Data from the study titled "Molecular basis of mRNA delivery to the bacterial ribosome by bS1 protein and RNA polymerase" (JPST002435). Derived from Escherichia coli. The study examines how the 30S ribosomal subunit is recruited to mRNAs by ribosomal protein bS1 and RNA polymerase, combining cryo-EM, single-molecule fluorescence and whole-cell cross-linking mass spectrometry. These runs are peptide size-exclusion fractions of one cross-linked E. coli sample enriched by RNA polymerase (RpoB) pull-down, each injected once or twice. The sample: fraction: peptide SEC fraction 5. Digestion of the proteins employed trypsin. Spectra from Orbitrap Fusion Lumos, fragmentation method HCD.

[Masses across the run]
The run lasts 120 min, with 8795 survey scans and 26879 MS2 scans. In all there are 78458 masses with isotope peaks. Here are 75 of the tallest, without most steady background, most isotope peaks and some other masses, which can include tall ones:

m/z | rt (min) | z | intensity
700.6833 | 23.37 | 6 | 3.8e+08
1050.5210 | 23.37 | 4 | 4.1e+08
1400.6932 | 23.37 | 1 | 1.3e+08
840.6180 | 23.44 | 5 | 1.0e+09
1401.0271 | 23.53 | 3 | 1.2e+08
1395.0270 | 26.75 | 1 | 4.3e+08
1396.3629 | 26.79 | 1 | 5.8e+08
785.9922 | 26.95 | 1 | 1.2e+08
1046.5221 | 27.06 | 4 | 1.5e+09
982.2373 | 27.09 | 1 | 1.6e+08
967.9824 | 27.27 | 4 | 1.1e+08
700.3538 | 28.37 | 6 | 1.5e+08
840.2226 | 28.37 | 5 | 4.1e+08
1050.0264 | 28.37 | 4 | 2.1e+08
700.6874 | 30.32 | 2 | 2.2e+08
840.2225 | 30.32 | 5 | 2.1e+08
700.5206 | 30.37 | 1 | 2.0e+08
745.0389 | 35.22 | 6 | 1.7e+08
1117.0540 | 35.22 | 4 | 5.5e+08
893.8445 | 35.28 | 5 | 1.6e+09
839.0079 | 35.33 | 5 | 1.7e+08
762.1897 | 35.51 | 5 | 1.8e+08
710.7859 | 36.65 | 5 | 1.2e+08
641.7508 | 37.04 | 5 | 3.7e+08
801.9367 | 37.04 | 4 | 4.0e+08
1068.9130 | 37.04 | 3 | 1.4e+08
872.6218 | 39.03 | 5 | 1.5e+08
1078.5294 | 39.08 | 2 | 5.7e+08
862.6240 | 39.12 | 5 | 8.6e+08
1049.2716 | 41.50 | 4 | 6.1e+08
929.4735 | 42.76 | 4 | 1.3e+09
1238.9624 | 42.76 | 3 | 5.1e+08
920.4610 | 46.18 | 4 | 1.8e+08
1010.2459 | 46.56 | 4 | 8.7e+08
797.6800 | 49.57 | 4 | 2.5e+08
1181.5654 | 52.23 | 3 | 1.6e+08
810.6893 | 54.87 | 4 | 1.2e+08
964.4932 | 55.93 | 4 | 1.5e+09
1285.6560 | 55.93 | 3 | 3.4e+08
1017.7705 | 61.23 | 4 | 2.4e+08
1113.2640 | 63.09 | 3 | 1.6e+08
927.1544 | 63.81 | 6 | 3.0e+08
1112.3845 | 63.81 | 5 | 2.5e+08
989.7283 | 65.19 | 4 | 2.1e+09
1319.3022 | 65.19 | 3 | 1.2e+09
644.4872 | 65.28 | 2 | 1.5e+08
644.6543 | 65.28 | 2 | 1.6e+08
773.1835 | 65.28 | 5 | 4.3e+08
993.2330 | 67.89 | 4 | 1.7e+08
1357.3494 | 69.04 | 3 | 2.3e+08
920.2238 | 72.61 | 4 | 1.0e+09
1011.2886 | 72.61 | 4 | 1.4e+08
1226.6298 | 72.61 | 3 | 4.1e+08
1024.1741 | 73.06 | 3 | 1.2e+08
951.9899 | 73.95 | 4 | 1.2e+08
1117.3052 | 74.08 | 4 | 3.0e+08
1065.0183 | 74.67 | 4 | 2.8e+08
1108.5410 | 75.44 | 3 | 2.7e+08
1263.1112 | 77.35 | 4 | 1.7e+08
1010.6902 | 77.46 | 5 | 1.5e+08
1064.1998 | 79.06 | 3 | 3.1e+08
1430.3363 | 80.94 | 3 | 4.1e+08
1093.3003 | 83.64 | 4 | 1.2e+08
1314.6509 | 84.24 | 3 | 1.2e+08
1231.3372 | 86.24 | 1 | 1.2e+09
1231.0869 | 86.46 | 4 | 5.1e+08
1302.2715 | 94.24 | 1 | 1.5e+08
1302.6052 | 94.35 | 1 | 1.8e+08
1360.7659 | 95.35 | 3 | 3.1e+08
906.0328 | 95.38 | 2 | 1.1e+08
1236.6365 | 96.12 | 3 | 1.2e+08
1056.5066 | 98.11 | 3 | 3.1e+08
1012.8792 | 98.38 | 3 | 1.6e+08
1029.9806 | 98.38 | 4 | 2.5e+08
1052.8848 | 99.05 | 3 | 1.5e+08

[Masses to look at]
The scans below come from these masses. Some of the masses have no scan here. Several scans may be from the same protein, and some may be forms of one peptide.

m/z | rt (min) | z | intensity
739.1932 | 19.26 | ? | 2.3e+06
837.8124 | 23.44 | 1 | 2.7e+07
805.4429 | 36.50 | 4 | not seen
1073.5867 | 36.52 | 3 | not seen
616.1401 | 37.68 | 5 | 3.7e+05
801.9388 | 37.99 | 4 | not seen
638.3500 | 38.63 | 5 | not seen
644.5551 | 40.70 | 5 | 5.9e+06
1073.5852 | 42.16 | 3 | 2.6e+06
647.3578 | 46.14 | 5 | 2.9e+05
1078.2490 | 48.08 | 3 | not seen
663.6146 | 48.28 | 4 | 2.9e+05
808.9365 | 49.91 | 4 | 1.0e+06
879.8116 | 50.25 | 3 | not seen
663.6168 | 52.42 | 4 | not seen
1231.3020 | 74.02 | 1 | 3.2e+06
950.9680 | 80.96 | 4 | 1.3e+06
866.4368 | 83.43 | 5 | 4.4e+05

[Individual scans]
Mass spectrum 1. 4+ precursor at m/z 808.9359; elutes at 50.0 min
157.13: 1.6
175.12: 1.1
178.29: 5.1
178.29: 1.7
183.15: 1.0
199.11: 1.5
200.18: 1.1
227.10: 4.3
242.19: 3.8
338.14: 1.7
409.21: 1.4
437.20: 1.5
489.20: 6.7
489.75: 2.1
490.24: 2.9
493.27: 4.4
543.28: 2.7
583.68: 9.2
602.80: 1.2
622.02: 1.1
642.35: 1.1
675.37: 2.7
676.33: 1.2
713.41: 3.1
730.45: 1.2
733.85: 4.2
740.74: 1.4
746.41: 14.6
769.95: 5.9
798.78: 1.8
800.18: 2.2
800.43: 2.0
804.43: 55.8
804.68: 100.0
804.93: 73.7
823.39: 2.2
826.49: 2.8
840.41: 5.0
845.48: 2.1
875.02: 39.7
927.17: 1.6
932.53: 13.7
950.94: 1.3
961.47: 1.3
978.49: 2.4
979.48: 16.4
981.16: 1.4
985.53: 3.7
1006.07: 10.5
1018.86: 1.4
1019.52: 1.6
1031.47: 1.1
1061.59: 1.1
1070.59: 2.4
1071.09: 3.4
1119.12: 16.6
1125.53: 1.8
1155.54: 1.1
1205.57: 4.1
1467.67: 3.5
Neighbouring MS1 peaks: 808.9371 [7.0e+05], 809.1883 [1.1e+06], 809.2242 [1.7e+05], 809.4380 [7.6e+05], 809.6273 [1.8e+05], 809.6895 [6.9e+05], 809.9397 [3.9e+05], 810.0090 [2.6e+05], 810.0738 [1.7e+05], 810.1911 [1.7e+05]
Identified fragments: y1+ +R 175.12; y6+ 730.45; y7+ +D 845.48; y12++ 713.41; y13++ +L 769.95; y14++ +I 826.49; y15++ +P 875.02; y15+++ 583.68; y16++ +D 932.53; y16+++ 622.02; y17++ +F 1006.07; y18++ +E 1070.59; y19++ +P 1119.12; y19+++ 746.41; y23+++ 927.17; b7+ 840.41; y18-H2O++ 1061.59; b3-NH3+ 338.14; b4-NH3+ 437.20; b7-NH3+ 823.39; b8-H2O+ 978.49; b8-NH3+ 979.48; b8-H2O++ 489.75; b8-NH3++ 490.24; b10-NH3+ 1205.57; b10-H2O++ 602.80; b11-H2O++ 676.33; b12-NH3+ 1467.67; b12-H2O++ 733.85; prec-H2O++++ 804.43; prec-NH3++++ 804.68; internal PE-CO 199.11; internal PE 227.10; internal PEFD 489.20; internal KEEK[+27.9949] 543.28; prec-NH3++++ isotope 804.93; y18++ isotope 1071.09
Possible identities:
1) QPEVKEEK[+27.9949]PEFDPILLRPVDDLELTVR [fairly high, 90%]

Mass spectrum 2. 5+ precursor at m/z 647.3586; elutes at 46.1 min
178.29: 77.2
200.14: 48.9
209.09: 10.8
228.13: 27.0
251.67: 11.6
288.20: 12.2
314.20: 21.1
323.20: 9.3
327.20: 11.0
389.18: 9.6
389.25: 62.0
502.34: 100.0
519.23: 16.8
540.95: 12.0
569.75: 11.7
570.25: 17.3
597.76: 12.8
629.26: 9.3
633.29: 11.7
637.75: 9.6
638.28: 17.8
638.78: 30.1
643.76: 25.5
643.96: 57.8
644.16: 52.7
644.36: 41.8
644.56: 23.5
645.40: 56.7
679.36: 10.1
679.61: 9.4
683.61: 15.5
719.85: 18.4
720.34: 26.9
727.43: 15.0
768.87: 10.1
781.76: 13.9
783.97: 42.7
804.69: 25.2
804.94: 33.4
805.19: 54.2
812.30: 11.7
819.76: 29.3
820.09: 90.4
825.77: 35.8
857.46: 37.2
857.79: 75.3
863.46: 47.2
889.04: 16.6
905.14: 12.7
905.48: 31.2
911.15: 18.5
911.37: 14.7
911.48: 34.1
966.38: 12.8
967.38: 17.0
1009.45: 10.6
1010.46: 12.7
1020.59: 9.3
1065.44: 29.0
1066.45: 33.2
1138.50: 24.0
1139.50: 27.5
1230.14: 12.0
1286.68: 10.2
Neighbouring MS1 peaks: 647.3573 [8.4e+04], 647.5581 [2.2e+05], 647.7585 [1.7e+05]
Identified fragments: y2+ +VR[+14.0157] 288.20; y3+ +T 389.25; y4+ +L 502.34; y4++ 251.67; y5+ +E[+14.0157] 645.40; y5++ 323.20; y12++ 727.43; y13++ +L 783.97; y15++ +PI 889.04; b21+++ 825.77; b22+++ +L 863.46; b23+++ +E[+14.0157] 911.15; y5-H2O++ 314.20; b2-NH3+ 209.09; b12-H2O++ 719.85; b12-NH3++ 720.34; b13-NH3++ 768.87; prec-H2O^5 643.76; prec-NH3^5 643.96; prec-NH3^5 isotope 644.16; prec-NH3^5 2nd isotope 644.36; prec-NH3^5 3rd isotope 644.56; b23+++ isotope 911.48
Possible identities:
1) QPEVKEEKPEFDPILLRPVDDLE[+14.0157]LTVR[+14.0157] [low, 40%]

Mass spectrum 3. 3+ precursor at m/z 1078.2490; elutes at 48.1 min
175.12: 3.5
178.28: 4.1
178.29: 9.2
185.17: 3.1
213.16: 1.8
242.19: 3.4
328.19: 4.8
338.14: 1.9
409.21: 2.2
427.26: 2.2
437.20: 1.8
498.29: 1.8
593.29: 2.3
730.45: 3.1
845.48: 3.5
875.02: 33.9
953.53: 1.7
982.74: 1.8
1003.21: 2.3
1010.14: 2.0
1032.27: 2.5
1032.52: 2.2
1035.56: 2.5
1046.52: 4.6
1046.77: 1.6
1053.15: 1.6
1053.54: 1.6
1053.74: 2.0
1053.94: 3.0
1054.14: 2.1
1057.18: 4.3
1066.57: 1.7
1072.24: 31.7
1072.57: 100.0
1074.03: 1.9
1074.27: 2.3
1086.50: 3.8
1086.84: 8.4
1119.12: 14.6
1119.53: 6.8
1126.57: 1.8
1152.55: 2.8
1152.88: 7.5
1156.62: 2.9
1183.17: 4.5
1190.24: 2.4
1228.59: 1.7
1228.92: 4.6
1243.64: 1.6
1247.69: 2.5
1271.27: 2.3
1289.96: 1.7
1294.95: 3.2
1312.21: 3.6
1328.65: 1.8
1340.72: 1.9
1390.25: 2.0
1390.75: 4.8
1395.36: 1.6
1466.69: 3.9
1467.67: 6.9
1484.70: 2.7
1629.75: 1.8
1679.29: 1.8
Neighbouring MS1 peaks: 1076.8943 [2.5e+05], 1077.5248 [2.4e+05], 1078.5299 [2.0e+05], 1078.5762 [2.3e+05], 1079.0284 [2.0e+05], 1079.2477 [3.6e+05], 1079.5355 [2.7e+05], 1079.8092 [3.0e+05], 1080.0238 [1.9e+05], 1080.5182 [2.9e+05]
Identified fragments: y1+ +R 175.12; y6+ 730.45; y7+ +D 845.48; y10+ +PVD 1156.62; y15++ 875.02; y19++ 1119.12; y20++ +K 1183.17; y21++ +E 1247.69; y22++ +E 1312.21; y23++ +K[+27.9949] 1390.25; y25+++ +EV 1003.21; y26+++ +P 1035.56; b12+ 1484.70; b3-NH3+ 338.14; b4-NH3+ 437.20; b5-NH3+ 593.29; b12-H2O+ 1466.69; b12-NH3+ 1467.67; b21-NH3++ 1243.64; prec-H2O+++ 1072.24; prec-NH3+++ 1072.57; y23++ isotope 1390.75
Possible identities:
1) QPEVK[+27.9949]EEKPEFDPILLRPVDDLELTVR [low, 40%]

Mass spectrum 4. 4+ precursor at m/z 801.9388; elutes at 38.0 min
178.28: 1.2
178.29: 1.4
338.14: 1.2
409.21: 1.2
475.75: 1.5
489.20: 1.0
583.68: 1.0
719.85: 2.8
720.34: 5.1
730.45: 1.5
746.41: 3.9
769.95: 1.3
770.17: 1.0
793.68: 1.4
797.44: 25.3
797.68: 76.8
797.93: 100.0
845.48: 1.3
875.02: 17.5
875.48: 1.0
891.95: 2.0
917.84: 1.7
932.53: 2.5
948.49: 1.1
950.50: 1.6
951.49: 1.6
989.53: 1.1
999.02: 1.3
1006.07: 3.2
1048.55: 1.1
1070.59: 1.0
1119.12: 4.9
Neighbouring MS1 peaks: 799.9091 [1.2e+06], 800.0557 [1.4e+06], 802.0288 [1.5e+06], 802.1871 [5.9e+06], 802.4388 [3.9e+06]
Relative to scan 1, the neutral mass is about 27.99 Da lighter. Shared peaks include scan 1's y13++, y15++, y15+++, y16++, y17++, y18++, y19++ and y19+++. Shifted by that mass, divided by the ion's charge: scan 1's y23+++ to 917.84.
Identified fragments: y6+ 730.45; y7+ +D 845.48; y13++ 769.95; y15++ +PI 875.02; y15+++ 583.68; y16++ +D 932.53; y17++ +F 1006.07; y18++ +E 1070.59; y19++ +P 1119.12; y19+++ 746.41; y23+++ 917.84; b3-NH3+ 338.14; b8-H2O+ 950.50; b8-NH3+ 951.49; b8-H2O++ 475.75; b12-H2O++ 719.85; b12-NH3++ 720.34; prec-H2O++++ 797.44; prec-NH3++++ 797.68; internal PEFD 489.20; prec-NH3++++ isotope 797.93
Possible identities:
1) QPEVKEEKPEFDPILLRPVDDLELTVR [fairly high, 90%]

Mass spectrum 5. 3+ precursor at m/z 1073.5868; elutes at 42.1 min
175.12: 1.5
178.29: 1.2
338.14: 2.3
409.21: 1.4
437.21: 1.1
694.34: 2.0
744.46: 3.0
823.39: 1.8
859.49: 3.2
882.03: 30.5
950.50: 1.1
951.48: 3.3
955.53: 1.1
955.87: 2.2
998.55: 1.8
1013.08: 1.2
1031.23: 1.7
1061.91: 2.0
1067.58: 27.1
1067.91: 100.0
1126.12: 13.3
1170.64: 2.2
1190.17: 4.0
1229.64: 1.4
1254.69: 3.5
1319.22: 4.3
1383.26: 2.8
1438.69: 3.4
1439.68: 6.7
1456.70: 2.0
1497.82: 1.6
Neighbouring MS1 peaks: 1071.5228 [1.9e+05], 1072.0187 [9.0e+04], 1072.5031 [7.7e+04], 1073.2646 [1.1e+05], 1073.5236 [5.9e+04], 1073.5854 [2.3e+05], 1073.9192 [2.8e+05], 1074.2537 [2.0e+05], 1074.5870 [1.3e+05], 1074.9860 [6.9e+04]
Identified fragments: y1+ +R 175.12; y6+ 744.46; y7+ +D 859.49; y10+ +PVD 1170.64; y15++ 882.03; y17++ +FD 1013.08; y19++ +PE 1126.12; y20++ +K 1190.17; y21++ +E 1254.69; y22++ +E 1319.22; y23++ +K 1383.26; y24+++ +V 955.53; y25+++ +E 998.55; b12+ 1456.70; b3-NH3+ 338.14; b4-NH3+ 437.21; b6-NH3+ 694.34; b7-NH3+ 823.39; b8-H2O+ 950.50; b8-NH3+ 951.48; b12-H2O+ 1438.69; b12-NH3+ 1439.68; b21-NH3++ 1229.64; prec-H2O+++ 1067.58; prec-NH3+++ 1067.91; y24+++ isotope 955.87
Possible identities:
1) QPEVKEEKPEFDPILLRPVDDLE[+14.0157]LTVR [very low, 35%]

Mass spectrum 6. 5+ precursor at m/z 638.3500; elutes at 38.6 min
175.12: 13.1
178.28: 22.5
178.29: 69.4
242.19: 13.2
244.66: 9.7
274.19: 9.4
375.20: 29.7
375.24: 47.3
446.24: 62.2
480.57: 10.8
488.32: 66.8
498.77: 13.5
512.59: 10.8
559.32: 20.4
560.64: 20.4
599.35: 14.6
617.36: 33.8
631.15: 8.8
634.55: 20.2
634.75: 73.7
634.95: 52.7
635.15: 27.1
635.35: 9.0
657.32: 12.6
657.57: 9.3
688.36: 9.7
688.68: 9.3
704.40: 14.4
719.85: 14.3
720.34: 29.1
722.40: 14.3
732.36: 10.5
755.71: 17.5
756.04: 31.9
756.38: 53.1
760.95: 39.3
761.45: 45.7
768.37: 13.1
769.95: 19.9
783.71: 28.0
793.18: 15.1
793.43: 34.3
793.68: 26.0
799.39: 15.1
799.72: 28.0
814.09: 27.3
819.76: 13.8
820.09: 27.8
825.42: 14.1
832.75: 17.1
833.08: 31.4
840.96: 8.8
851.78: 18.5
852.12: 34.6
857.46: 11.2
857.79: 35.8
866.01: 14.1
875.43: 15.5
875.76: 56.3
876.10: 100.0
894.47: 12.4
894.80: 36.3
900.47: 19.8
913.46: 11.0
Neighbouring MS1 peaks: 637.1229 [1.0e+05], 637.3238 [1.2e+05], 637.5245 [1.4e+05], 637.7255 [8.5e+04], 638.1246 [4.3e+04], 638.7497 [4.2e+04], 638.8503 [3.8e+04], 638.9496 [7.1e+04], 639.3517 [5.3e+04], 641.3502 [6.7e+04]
Identified fragments: y1+ +R 175.12; y2+ +V 274.19; y3+ +T 375.24; y4+ +L 488.32; y4++ 244.66; y5+ +E 617.36; y13++ 769.95; b12++ 720.34; b12+++ 480.57; b21+++ 820.09; b22+++ +L 857.79; y5-H2O+ 599.35; y12-H2O++ 704.40; y13-H2O++ 760.95; y15-H2O++ 866.01; prec-H2O^5 634.75; prec-NH3^5 634.95; prec-NH3^5 isotope 635.15; prec-NH3^5 2nd isotope 635.35; y13-H2O++ isotope 761.45
Possible identities:
1) [-17.0265]-QPEVKEEKPEFDPILLRPVDDLELTVR [fairly high, 90%]
Looks chimeric with: AVHIMGLLSAGGVHSHEDHIMAMVELAAER [z=5] - y3+ 375.20; y4+ 446.24; y5+ 559.32; y6+ 688.36; b7+ 722.40

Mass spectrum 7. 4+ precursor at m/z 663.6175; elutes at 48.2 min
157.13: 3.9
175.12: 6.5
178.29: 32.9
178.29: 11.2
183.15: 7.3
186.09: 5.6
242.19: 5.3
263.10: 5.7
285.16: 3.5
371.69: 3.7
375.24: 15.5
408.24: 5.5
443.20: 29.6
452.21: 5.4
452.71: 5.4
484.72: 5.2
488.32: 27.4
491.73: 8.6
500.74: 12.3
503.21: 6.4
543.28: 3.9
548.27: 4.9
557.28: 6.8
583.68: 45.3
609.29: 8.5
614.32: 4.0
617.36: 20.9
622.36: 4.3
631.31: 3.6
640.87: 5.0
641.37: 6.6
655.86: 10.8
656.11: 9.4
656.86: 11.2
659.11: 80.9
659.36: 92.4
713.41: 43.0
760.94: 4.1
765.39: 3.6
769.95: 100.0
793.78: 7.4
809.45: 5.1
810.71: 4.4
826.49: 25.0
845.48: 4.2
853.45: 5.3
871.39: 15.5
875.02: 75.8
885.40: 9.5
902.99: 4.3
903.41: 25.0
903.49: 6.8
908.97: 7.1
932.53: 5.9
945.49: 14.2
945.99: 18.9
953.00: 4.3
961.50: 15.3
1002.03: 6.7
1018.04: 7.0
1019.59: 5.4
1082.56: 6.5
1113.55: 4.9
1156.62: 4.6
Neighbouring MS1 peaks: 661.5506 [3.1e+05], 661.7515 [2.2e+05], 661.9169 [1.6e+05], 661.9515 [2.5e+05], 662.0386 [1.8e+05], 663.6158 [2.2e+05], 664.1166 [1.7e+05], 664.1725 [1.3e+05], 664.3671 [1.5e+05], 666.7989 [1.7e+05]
Identified fragments: y1+ +R 175.12; y3+ +TV 375.24; y4+ +L 488.32; y5+ +E 617.36; y7+ +DL 845.48; y10+ +PVD 1156.62; y11++ +R 656.86; y12++ +L 713.41; y13++ +L 769.95; y14++ +I 826.49; y15++ +P 875.02; y15+++ 583.68; y16++ +D 932.53; y20+++ 793.78; b7+ 903.41; b7++ 452.21; b8++ +P 500.74; b9+ +I 1113.55; b9++ 557.28; b16++ 961.50; b17++ +L 1018.04; b18++ +E 1082.56; y13-H2O++ 760.94; b7-H2O+ 885.40; b7-H2O++ 443.20; b8-H2O++ 491.73; b9-H2O++ 548.27; prec-H2O++++ 659.11; prec-NH3++++ 659.36; internal FD 263.10; internal PE[+14.0157]FD 503.21; b7++ isotope 452.71
Possible identities:
1) E[+14.0157]EKPE[+14.0157]FDPILLRPVDDLELTVR [very low, 15%]
2) E[+14.0157]E[+14.0157]KPEFDPILLRPVDDLELTVR [very low, 15%]
3) EE[+14.0157]KPE[+14.0157]FDPILLRPVDDLELTVR [very low, 15%]
4) E[+14.0157]EKPEFD[+14.0157]PILLRPVDDLELTVR [very low, 10%]

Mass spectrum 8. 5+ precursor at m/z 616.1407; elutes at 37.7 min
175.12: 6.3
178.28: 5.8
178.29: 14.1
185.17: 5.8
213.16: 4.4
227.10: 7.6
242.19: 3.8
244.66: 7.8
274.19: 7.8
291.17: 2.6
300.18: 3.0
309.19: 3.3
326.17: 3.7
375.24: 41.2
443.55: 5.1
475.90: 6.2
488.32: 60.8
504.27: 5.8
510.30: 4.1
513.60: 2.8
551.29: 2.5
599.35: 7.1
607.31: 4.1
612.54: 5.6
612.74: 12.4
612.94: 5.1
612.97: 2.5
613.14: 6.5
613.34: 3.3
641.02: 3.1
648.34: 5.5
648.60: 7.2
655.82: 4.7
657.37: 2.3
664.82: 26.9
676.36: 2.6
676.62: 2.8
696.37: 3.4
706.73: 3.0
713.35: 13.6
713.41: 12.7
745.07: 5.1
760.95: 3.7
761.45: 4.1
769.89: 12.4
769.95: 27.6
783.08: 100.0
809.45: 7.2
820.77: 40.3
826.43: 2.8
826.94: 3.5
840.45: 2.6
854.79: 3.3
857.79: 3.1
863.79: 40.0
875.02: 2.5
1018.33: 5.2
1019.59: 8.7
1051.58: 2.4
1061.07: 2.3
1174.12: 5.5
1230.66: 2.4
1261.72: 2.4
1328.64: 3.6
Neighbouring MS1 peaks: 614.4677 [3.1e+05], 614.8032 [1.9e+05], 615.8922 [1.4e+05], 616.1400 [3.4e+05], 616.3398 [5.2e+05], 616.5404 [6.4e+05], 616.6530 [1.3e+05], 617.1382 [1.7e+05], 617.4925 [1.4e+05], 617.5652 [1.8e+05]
Compared with scan 6, this peptide measures about 111.05 Da lighter. Shared peaks include that scan's y1+, y2+, y3+, y4+, y4++ and y13++. Moved by the same mass, divided by the ion's charge: that scan's b12++ to 664.82 (b11++ here), b12+++ to 443.55 (b11+++ here), b21+++ to 783.08 (b20+++ here), b22+++ to 820.77 (b21+++ here).
Identified fragments: y1+ +R 175.12; y2+ +V 274.19; y3+ +T 375.24; y4+ +L 488.32; y4++ 244.66; y5++ +E 309.19; y12++ 713.41; y13++ +L 769.95; y15++ +PI 875.02; b2+ +PE 227.10; b3+ +V 326.17; b7+ 840.45; b10++ +PEF 607.31; b11+ +D 1328.64; b11++ 664.82; b11+++ 443.55; b12++ +P 713.35; b12+++ 475.90; b13++ +I 769.89; b13+++ 513.60; b14++ +L 826.43; b14+++ 551.29; b16+++ +LR 641.02; b20++ 1174.12; b20+++ 783.08; b21++ +L 1230.66; b21+++ 820.77; b22+++ +E 863.79; y5-H2O+ 599.35; y5-H2O++ 300.18; y13-H2O++ 760.95; b11-H2O++ 655.82; prec-H2O^5 612.54; prec-NH3^5 612.74; prec-NH3^5 isotope 612.94; prec-NH3^5 2nd isotope 613.14; prec-NH3^5 3rd isotope 613.34; y13-H2O++ isotope 761.45; b14++ isotope 826.94
Possible identities:
1) PEVKEEKPEFDPILLRPVDDLELTVR [high, 99%]

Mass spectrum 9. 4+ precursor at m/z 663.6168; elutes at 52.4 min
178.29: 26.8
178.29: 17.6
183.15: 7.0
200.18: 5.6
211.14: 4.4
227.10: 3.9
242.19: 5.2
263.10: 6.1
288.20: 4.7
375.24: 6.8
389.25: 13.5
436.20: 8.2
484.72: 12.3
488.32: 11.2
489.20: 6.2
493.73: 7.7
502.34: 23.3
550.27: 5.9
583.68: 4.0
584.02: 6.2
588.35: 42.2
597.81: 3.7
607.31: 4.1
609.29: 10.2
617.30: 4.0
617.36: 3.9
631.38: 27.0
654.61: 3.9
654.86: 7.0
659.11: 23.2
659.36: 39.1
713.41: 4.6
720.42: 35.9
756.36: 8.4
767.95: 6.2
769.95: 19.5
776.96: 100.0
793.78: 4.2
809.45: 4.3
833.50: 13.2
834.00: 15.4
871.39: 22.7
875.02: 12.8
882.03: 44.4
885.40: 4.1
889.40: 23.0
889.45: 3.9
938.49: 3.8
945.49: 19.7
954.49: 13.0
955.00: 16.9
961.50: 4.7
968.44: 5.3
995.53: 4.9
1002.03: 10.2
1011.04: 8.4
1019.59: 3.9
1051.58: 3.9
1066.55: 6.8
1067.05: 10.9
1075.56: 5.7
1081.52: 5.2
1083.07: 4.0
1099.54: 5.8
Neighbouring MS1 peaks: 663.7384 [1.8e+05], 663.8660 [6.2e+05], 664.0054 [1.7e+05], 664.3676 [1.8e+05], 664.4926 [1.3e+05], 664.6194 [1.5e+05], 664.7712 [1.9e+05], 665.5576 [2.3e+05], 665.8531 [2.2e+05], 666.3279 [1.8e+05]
Identified fragments: y2+ +VR[+14.0157] 288.20; y3+ +T 389.25; y4+ +L 502.34; y5+ +E 631.38; y12++ 720.42; y13++ +L 776.96; y14++ +I 833.50; y15++ +P 882.03; y15+++ 588.35; y20+++ 793.78; b7+ 889.40; b8++ +P 493.73; b9+ +I 1099.54; b9++ 550.27; b16++ 954.49; b17++ +L 1011.04; b18++ +E 1075.56; y11-H2O++ 654.86; y13-H2O++ 767.95; b5-H2O+ 609.29; b6-H2O+ 756.36; b7-H2O+ 871.39; b7-H2O++ 436.20; b8-H2O+ 968.44; b8-H2O++ 484.72; b9-H2O+ 1081.52; b10-H2O++ 597.81; b16-H2O++ 945.49; b17-H2O++ 1002.03; b18-H2O++ 1066.55; b18-NH3++ 1067.05; prec-H2O++++ 659.11; prec-NH3++++ 659.36; internal PI-CO 183.15; internal PI 211.14; internal PE 227.10; internal FD 263.10; internal PEFD 489.20; y14++ isotope 834.00; b16++ isotope 955.00
Possible identities:
1) E[+14.0157]EKPEFDPILLRPVDDLELTVR[+14.0157] [very low, 10%]
2) EE[+14.0157]KPEFDPILLRPVDDLELTVR[+14.0157] [very low, 10%]
3) EEKPE[+14.0157]FDPILLRPVDDLELTVR[+14.0157] [very low, 10%]

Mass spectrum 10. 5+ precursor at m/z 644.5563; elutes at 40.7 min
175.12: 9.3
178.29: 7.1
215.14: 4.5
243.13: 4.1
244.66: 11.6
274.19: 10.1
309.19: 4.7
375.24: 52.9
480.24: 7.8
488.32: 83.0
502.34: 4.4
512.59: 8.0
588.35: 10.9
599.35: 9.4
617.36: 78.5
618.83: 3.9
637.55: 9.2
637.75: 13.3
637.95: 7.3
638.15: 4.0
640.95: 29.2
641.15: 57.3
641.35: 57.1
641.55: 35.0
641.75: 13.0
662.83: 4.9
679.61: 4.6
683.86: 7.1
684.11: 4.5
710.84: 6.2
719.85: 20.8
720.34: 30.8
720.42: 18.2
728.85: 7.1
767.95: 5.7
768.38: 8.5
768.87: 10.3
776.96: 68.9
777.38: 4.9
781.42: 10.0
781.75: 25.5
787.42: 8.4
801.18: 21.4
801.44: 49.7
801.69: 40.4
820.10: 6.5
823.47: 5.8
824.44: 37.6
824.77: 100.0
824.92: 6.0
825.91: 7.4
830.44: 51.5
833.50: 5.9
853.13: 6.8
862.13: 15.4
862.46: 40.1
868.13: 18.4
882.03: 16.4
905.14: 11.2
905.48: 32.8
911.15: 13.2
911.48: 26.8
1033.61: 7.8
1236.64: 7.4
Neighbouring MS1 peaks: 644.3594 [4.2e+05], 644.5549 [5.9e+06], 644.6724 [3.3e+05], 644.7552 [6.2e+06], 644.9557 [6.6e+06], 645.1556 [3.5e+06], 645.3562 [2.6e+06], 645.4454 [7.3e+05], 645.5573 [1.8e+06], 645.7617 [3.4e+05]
Identified fragments: nothing assigned
Possible identities: unknown

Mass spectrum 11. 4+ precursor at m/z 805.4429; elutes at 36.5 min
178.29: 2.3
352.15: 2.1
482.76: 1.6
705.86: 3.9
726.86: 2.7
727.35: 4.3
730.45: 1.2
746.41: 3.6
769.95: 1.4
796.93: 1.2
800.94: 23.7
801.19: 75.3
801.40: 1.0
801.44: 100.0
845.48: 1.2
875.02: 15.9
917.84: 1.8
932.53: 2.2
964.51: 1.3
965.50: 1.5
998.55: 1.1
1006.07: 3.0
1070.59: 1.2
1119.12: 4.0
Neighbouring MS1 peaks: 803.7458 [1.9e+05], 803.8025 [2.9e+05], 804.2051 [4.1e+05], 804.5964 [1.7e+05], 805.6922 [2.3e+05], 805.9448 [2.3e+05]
Identified fragments: y6+ 730.45; y7+ +D 845.48; y13++ 769.95; y15++ +PI 875.02; y16++ +D 932.53; y17++ +F 1006.07; y18++ +E 1070.59; y19++ +P 1119.12; y19+++ 746.41; y23+++ 917.84; y25+++ +E[+14.0157]V 998.55; b3-NH3+ 352.15; b8-H2O+ 964.51; b8-NH3+ 965.50; b8-H2O++ 482.76; b12-H2O++ 726.86; b12-NH3++ 727.35; prec-H2O++++ 800.94; prec-NH3++++ 801.19; prec-NH3++++ isotope 801.44
Possible identities:
1) QPE[+14.0157]VKEEKPEFDPILLRPVDDLELTVR [very low, 25%]
2) QPEVKEE[+14.0157]KPEFDPILLRPVDDLELTVR [very low, 5%]
3) QPEVKE[+14.0157]EKPEFDPILLRPVDDLELTVR [very low, 5%]

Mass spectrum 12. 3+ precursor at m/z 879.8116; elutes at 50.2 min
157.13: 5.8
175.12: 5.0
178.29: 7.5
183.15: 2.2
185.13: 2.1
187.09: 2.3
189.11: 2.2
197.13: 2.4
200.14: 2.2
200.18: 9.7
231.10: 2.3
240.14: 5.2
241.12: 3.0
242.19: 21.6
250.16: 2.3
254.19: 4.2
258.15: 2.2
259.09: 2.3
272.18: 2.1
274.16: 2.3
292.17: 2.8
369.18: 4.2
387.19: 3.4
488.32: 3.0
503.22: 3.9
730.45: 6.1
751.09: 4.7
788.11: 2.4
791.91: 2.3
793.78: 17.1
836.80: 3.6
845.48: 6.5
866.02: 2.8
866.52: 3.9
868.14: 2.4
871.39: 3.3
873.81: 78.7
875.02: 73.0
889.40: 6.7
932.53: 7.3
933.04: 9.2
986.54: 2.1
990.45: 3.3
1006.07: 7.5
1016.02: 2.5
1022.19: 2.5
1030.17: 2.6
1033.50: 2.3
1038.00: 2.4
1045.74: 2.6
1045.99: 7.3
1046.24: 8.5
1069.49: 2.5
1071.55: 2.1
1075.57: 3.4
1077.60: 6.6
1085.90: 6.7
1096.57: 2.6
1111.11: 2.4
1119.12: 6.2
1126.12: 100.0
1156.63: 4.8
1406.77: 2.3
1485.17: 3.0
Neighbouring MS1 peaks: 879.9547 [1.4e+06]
Against scan 8, the neutral mass is about 439.25 Da lighter. Recurring here: scan 8's y1+, y4+ and y15++. Shifted by that mass: that scan's b11+ to 889.40 (b7+ here).
Identified fragments: y1+ +R 175.12; y4+ +LTV 488.32; y6+ +LE 730.45; y7+ +D 845.48; y10+ +PVD 1156.63; y15++ 875.02; y16++ +D 932.53; y17++ +F 1006.07; y18++ +E[+14.0157] 1077.60; y19++ +P 1126.12; y19+++ 751.09; y20+++ +K 793.78; y21+++ +E 836.80; b2+ +EE 259.09; b3+ +K 387.19; b7+ 889.40; y15-H2O++ 866.02; y15-NH3++ 866.52; b3-H2O+ 369.18; b7-H2O+ 871.39; a2+ 231.10; prec-H2O+++ 873.81; internal PV 197.13; internal EK-H2O 240.14; internal PE[+14.0157] 241.12; internal EK 258.15; internal PE[+14.0157]FD 503.22; y16++ isotope 933.04
Possible identities:
1) EEKPE[+14.0157]FDPILLRPVDDLELTVR [fairly high, 90%]

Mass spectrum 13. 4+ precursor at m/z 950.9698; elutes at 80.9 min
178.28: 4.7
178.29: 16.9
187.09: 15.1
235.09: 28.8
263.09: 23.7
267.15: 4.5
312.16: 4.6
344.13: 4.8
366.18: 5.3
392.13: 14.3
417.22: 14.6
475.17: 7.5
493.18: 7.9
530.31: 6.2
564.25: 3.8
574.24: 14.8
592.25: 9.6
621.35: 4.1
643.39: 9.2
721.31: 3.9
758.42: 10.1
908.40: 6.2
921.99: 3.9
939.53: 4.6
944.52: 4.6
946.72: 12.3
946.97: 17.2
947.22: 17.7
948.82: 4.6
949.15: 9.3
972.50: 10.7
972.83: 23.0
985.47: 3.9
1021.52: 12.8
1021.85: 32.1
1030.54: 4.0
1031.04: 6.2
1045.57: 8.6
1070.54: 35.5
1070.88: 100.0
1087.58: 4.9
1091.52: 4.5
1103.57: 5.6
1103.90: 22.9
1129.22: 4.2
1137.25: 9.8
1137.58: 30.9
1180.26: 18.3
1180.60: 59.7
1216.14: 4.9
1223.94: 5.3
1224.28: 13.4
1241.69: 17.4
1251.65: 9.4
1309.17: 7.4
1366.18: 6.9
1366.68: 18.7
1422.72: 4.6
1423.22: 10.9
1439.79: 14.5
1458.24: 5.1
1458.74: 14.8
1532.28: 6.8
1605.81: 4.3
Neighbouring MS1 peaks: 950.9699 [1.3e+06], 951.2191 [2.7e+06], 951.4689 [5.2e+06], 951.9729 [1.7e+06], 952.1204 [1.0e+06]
Identified fragments: y4+ 417.22; y5+ +L 530.31; y6+ +L 643.39; y7+ +D 758.42; y9+ +SV 944.52; y10+ +T 1045.57; y12+ +PV 1241.69; y12++ 621.35; y14+ +PT 1439.79; y19++ 1030.54; y25++ 1366.18; y26++ +L 1422.72; y26+++ 948.82; y27++ +A 1458.24; y27+++ 972.50; y28+++ +F 1021.52; y29+++ +F 1070.54; y30+++ +V 1103.57; y31+++ +T 1137.25; y32+++ +E 1180.26; y33+++ +M 1223.94; b2+ +MM 263.09; b3+ +E 392.13; b4+ +T 493.18; b5+ +V 592.25; b4-H2O+ 475.17; b5-H2O+ 574.24; b6-H2O+ 721.31; a2+ 235.09; a5+ 564.25; prec-NH3++++ 946.72; internal FFA 366.18; prec-NH3++++ isotope 946.97; prec-NH3++++ 2nd isotope 947.22; y26+++ isotope 949.15; y27+++ isotope 972.83; y28+++ isotope 1021.85; y19++ isotope 1031.04; y29+++ isotope 1070.88; y31+++ isotope 1137.58; y32+++ isotope 1180.60; y33+++ isotope 1224.28; y25++ isotope 1366.68; y26++ isotope 1423.22; y27++ isotope 1458.74
Possible identities:
1) MMETVFFALDDAEQLFAHHQPTPVTSVDLLGQGR [high, 99%]

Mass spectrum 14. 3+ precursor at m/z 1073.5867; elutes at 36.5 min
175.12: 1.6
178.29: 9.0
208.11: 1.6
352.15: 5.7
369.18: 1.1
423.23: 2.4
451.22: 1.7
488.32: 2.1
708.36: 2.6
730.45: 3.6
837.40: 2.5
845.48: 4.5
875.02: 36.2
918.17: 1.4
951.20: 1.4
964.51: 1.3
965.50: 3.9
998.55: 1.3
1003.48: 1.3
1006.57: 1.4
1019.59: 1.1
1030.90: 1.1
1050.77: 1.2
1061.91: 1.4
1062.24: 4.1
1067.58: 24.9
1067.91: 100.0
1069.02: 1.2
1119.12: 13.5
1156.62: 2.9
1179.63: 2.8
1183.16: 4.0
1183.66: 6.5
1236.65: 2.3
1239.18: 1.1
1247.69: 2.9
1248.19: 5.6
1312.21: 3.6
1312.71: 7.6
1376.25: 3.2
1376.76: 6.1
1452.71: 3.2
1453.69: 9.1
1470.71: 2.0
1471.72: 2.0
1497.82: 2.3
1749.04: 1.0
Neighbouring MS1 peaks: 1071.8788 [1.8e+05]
Relative to scan 4, the neutral mass is about 14.01 Da heavier. Recurring here: that scan's y6+, y7+, y15++ and y19++.
Identified fragments: y1+ +R 175.12; y4+ +LTV 488.32; y6+ +LE 730.45; y7+ +D 845.48; y10+ +PVD 1156.62; y15+ 1749.04; y15++ 875.02; y19++ 1119.12; y20++ +K 1183.16; y21++ +E 1247.69; y22++ +E 1312.21; y23++ +K 1376.25; y25+++ +E[+14.0157]V 998.55; y26+++ +P 1030.90; b3+ +QPE[+14.0157] 369.18; b12+ 1470.71; y21-NH3++ 1239.18; b2-H2O+ 208.11; b3-NH3+ 352.15; b4-NH3+ 451.22; b6-NH3+ 708.36; b7-NH3+ 837.40; b8-H2O+ 964.51; b8-NH3+ 965.50; b12-H2O+ 1452.71; b12-NH3+ 1453.69; b21-NH3++ 1236.65; prec-H2O+++ 1067.58; prec-NH3+++ 1067.91; y20++ isotope 1183.66; y21++ isotope 1248.19; y22++ isotope 1312.71; y23++ isotope 1376.76; b12+ isotope 1471.72
Possible identities:
1) QPE[+14.0157]VKEEKPEFDPILLRPVDDLELTVR [fairly high, 90%]

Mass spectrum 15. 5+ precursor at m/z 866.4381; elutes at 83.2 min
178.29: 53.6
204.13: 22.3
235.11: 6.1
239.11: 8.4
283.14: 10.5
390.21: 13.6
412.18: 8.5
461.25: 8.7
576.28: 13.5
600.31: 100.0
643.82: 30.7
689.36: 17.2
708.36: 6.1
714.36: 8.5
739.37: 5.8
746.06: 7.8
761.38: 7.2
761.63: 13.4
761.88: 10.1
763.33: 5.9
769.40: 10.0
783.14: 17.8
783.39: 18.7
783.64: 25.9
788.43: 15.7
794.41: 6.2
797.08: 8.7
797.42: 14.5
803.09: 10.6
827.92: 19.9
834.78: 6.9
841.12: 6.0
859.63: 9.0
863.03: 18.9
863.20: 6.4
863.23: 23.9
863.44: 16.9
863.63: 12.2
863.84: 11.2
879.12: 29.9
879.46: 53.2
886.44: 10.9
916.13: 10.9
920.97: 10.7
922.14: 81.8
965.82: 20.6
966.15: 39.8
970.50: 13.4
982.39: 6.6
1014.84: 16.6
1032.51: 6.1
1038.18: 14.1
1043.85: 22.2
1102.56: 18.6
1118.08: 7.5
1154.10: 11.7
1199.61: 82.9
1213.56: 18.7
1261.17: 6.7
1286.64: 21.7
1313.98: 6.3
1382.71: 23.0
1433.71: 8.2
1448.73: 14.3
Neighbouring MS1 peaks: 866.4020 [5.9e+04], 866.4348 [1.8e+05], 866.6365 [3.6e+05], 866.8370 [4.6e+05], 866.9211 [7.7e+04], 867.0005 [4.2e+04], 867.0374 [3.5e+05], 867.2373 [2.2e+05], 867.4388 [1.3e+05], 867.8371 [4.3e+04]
Identified fragments: y2+ +GK 204.13; y3+ +W 390.21; y4+ +A 461.25; y5+ +D 576.28; y6+ +L 689.36; y7+ +V 788.43; y10+ +GQE 1102.56; y11+ +P 1199.61; y11++ 600.31; y12+ +S 1286.64; y12++ 643.82; y13+ +F 1433.71; b2+ +HT 239.11; b6+ 714.36; b19++ 1118.08; b20+++ +A 769.40; b21+++ +T 803.09; b23+++ +LD 879.12; b24++ +E 1382.71; b24+++ 922.14; b25+++ +M 965.82; b26+++ +F 1014.84; b27+++ +S 1043.85; b15-NH3++ 863.44; prec-NH3^5 863.03; internal SF 235.11; internal PGQ 283.14; internal PGQE 412.18; prec-NH3^5 isotope 863.23; b23+++ isotope 879.46; b25+++ isotope 966.15
Possible identities:
1) HTSFQIKPEQYNIVGEHLLATLDEMFSPGQEVLDAWGK [fairly high, 90%]

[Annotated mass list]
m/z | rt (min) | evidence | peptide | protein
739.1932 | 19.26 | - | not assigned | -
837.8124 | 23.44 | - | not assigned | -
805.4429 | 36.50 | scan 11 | QPE[+14.0157]VKEEKPEFDPILLRPVDDLELTVR (only a guess) | rpoA, if the peptide is right
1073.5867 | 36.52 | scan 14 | QPE[+14.0157]VKEEKPEFDPILLRPVDDLELTVR | rpoA
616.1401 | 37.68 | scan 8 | PEVKEEKPEFDPILLRPVDDLELTVR | rpoA
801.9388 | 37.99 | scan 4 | QPEVKEEKPEFDPILLRPVDDLELTVR | rpoA
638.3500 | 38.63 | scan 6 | [-17.0265]-QPEVKEEKPEFDPILLRPVDDLELTVR | rpoA
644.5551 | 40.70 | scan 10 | not assigned | -
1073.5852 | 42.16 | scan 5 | QPEVKEEKPEFDPILLRPVDDLE[+14.0157]LTVR (only a guess) | rpoA, if the peptide is right
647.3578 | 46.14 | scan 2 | QPEVKEEKPEFDPILLRPVDDLE[+14.0157]LTVR[+14.0157] (only a guess) | rpoA, if the peptide is right
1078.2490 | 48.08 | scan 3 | QPEVK[+27.9949]EEKPEFDPILLRPVDDLELTVR (only a guess) | rpoA, if the peptide is right
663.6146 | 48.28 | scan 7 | E[+14.0157]EKPE[+14.0157]FDPILLRPVDDLELTVR (only a guess) | rpoA, if the peptide is right
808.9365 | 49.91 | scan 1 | QPEVKEEK[+27.9949]PEFDPILLRPVDDLELTVR | rpoA
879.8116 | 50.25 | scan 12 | EEKPE[+14.0157]FDPILLRPVDDLELTVR | rpoA
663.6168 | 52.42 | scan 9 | E[+14.0157]EKPEFDPILLRPVDDLELTVR[+14.0157] (only a guess) | rpoA, if the peptide is right
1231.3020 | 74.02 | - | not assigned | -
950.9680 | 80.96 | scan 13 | MMETVFFALDDAEQLFAHHQPTPVTSVDLLGQGR | purL
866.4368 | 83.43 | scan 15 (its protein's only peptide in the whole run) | HTSFQIKPEQYNIVGEHLLATLDEMFSPGQEVLDAWGK | hmp (rests on one peptide)

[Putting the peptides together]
- Scans 1, 4, 6, 8, 12 and 14: 3 peptides of DNA-directed RNA polymerase subunit alpha (rpoA, P0A7Z6). These scans cover residues 239-265 of its 329 residues. Scans 2, 3, 5, 7, 9 and 11 may belong here too.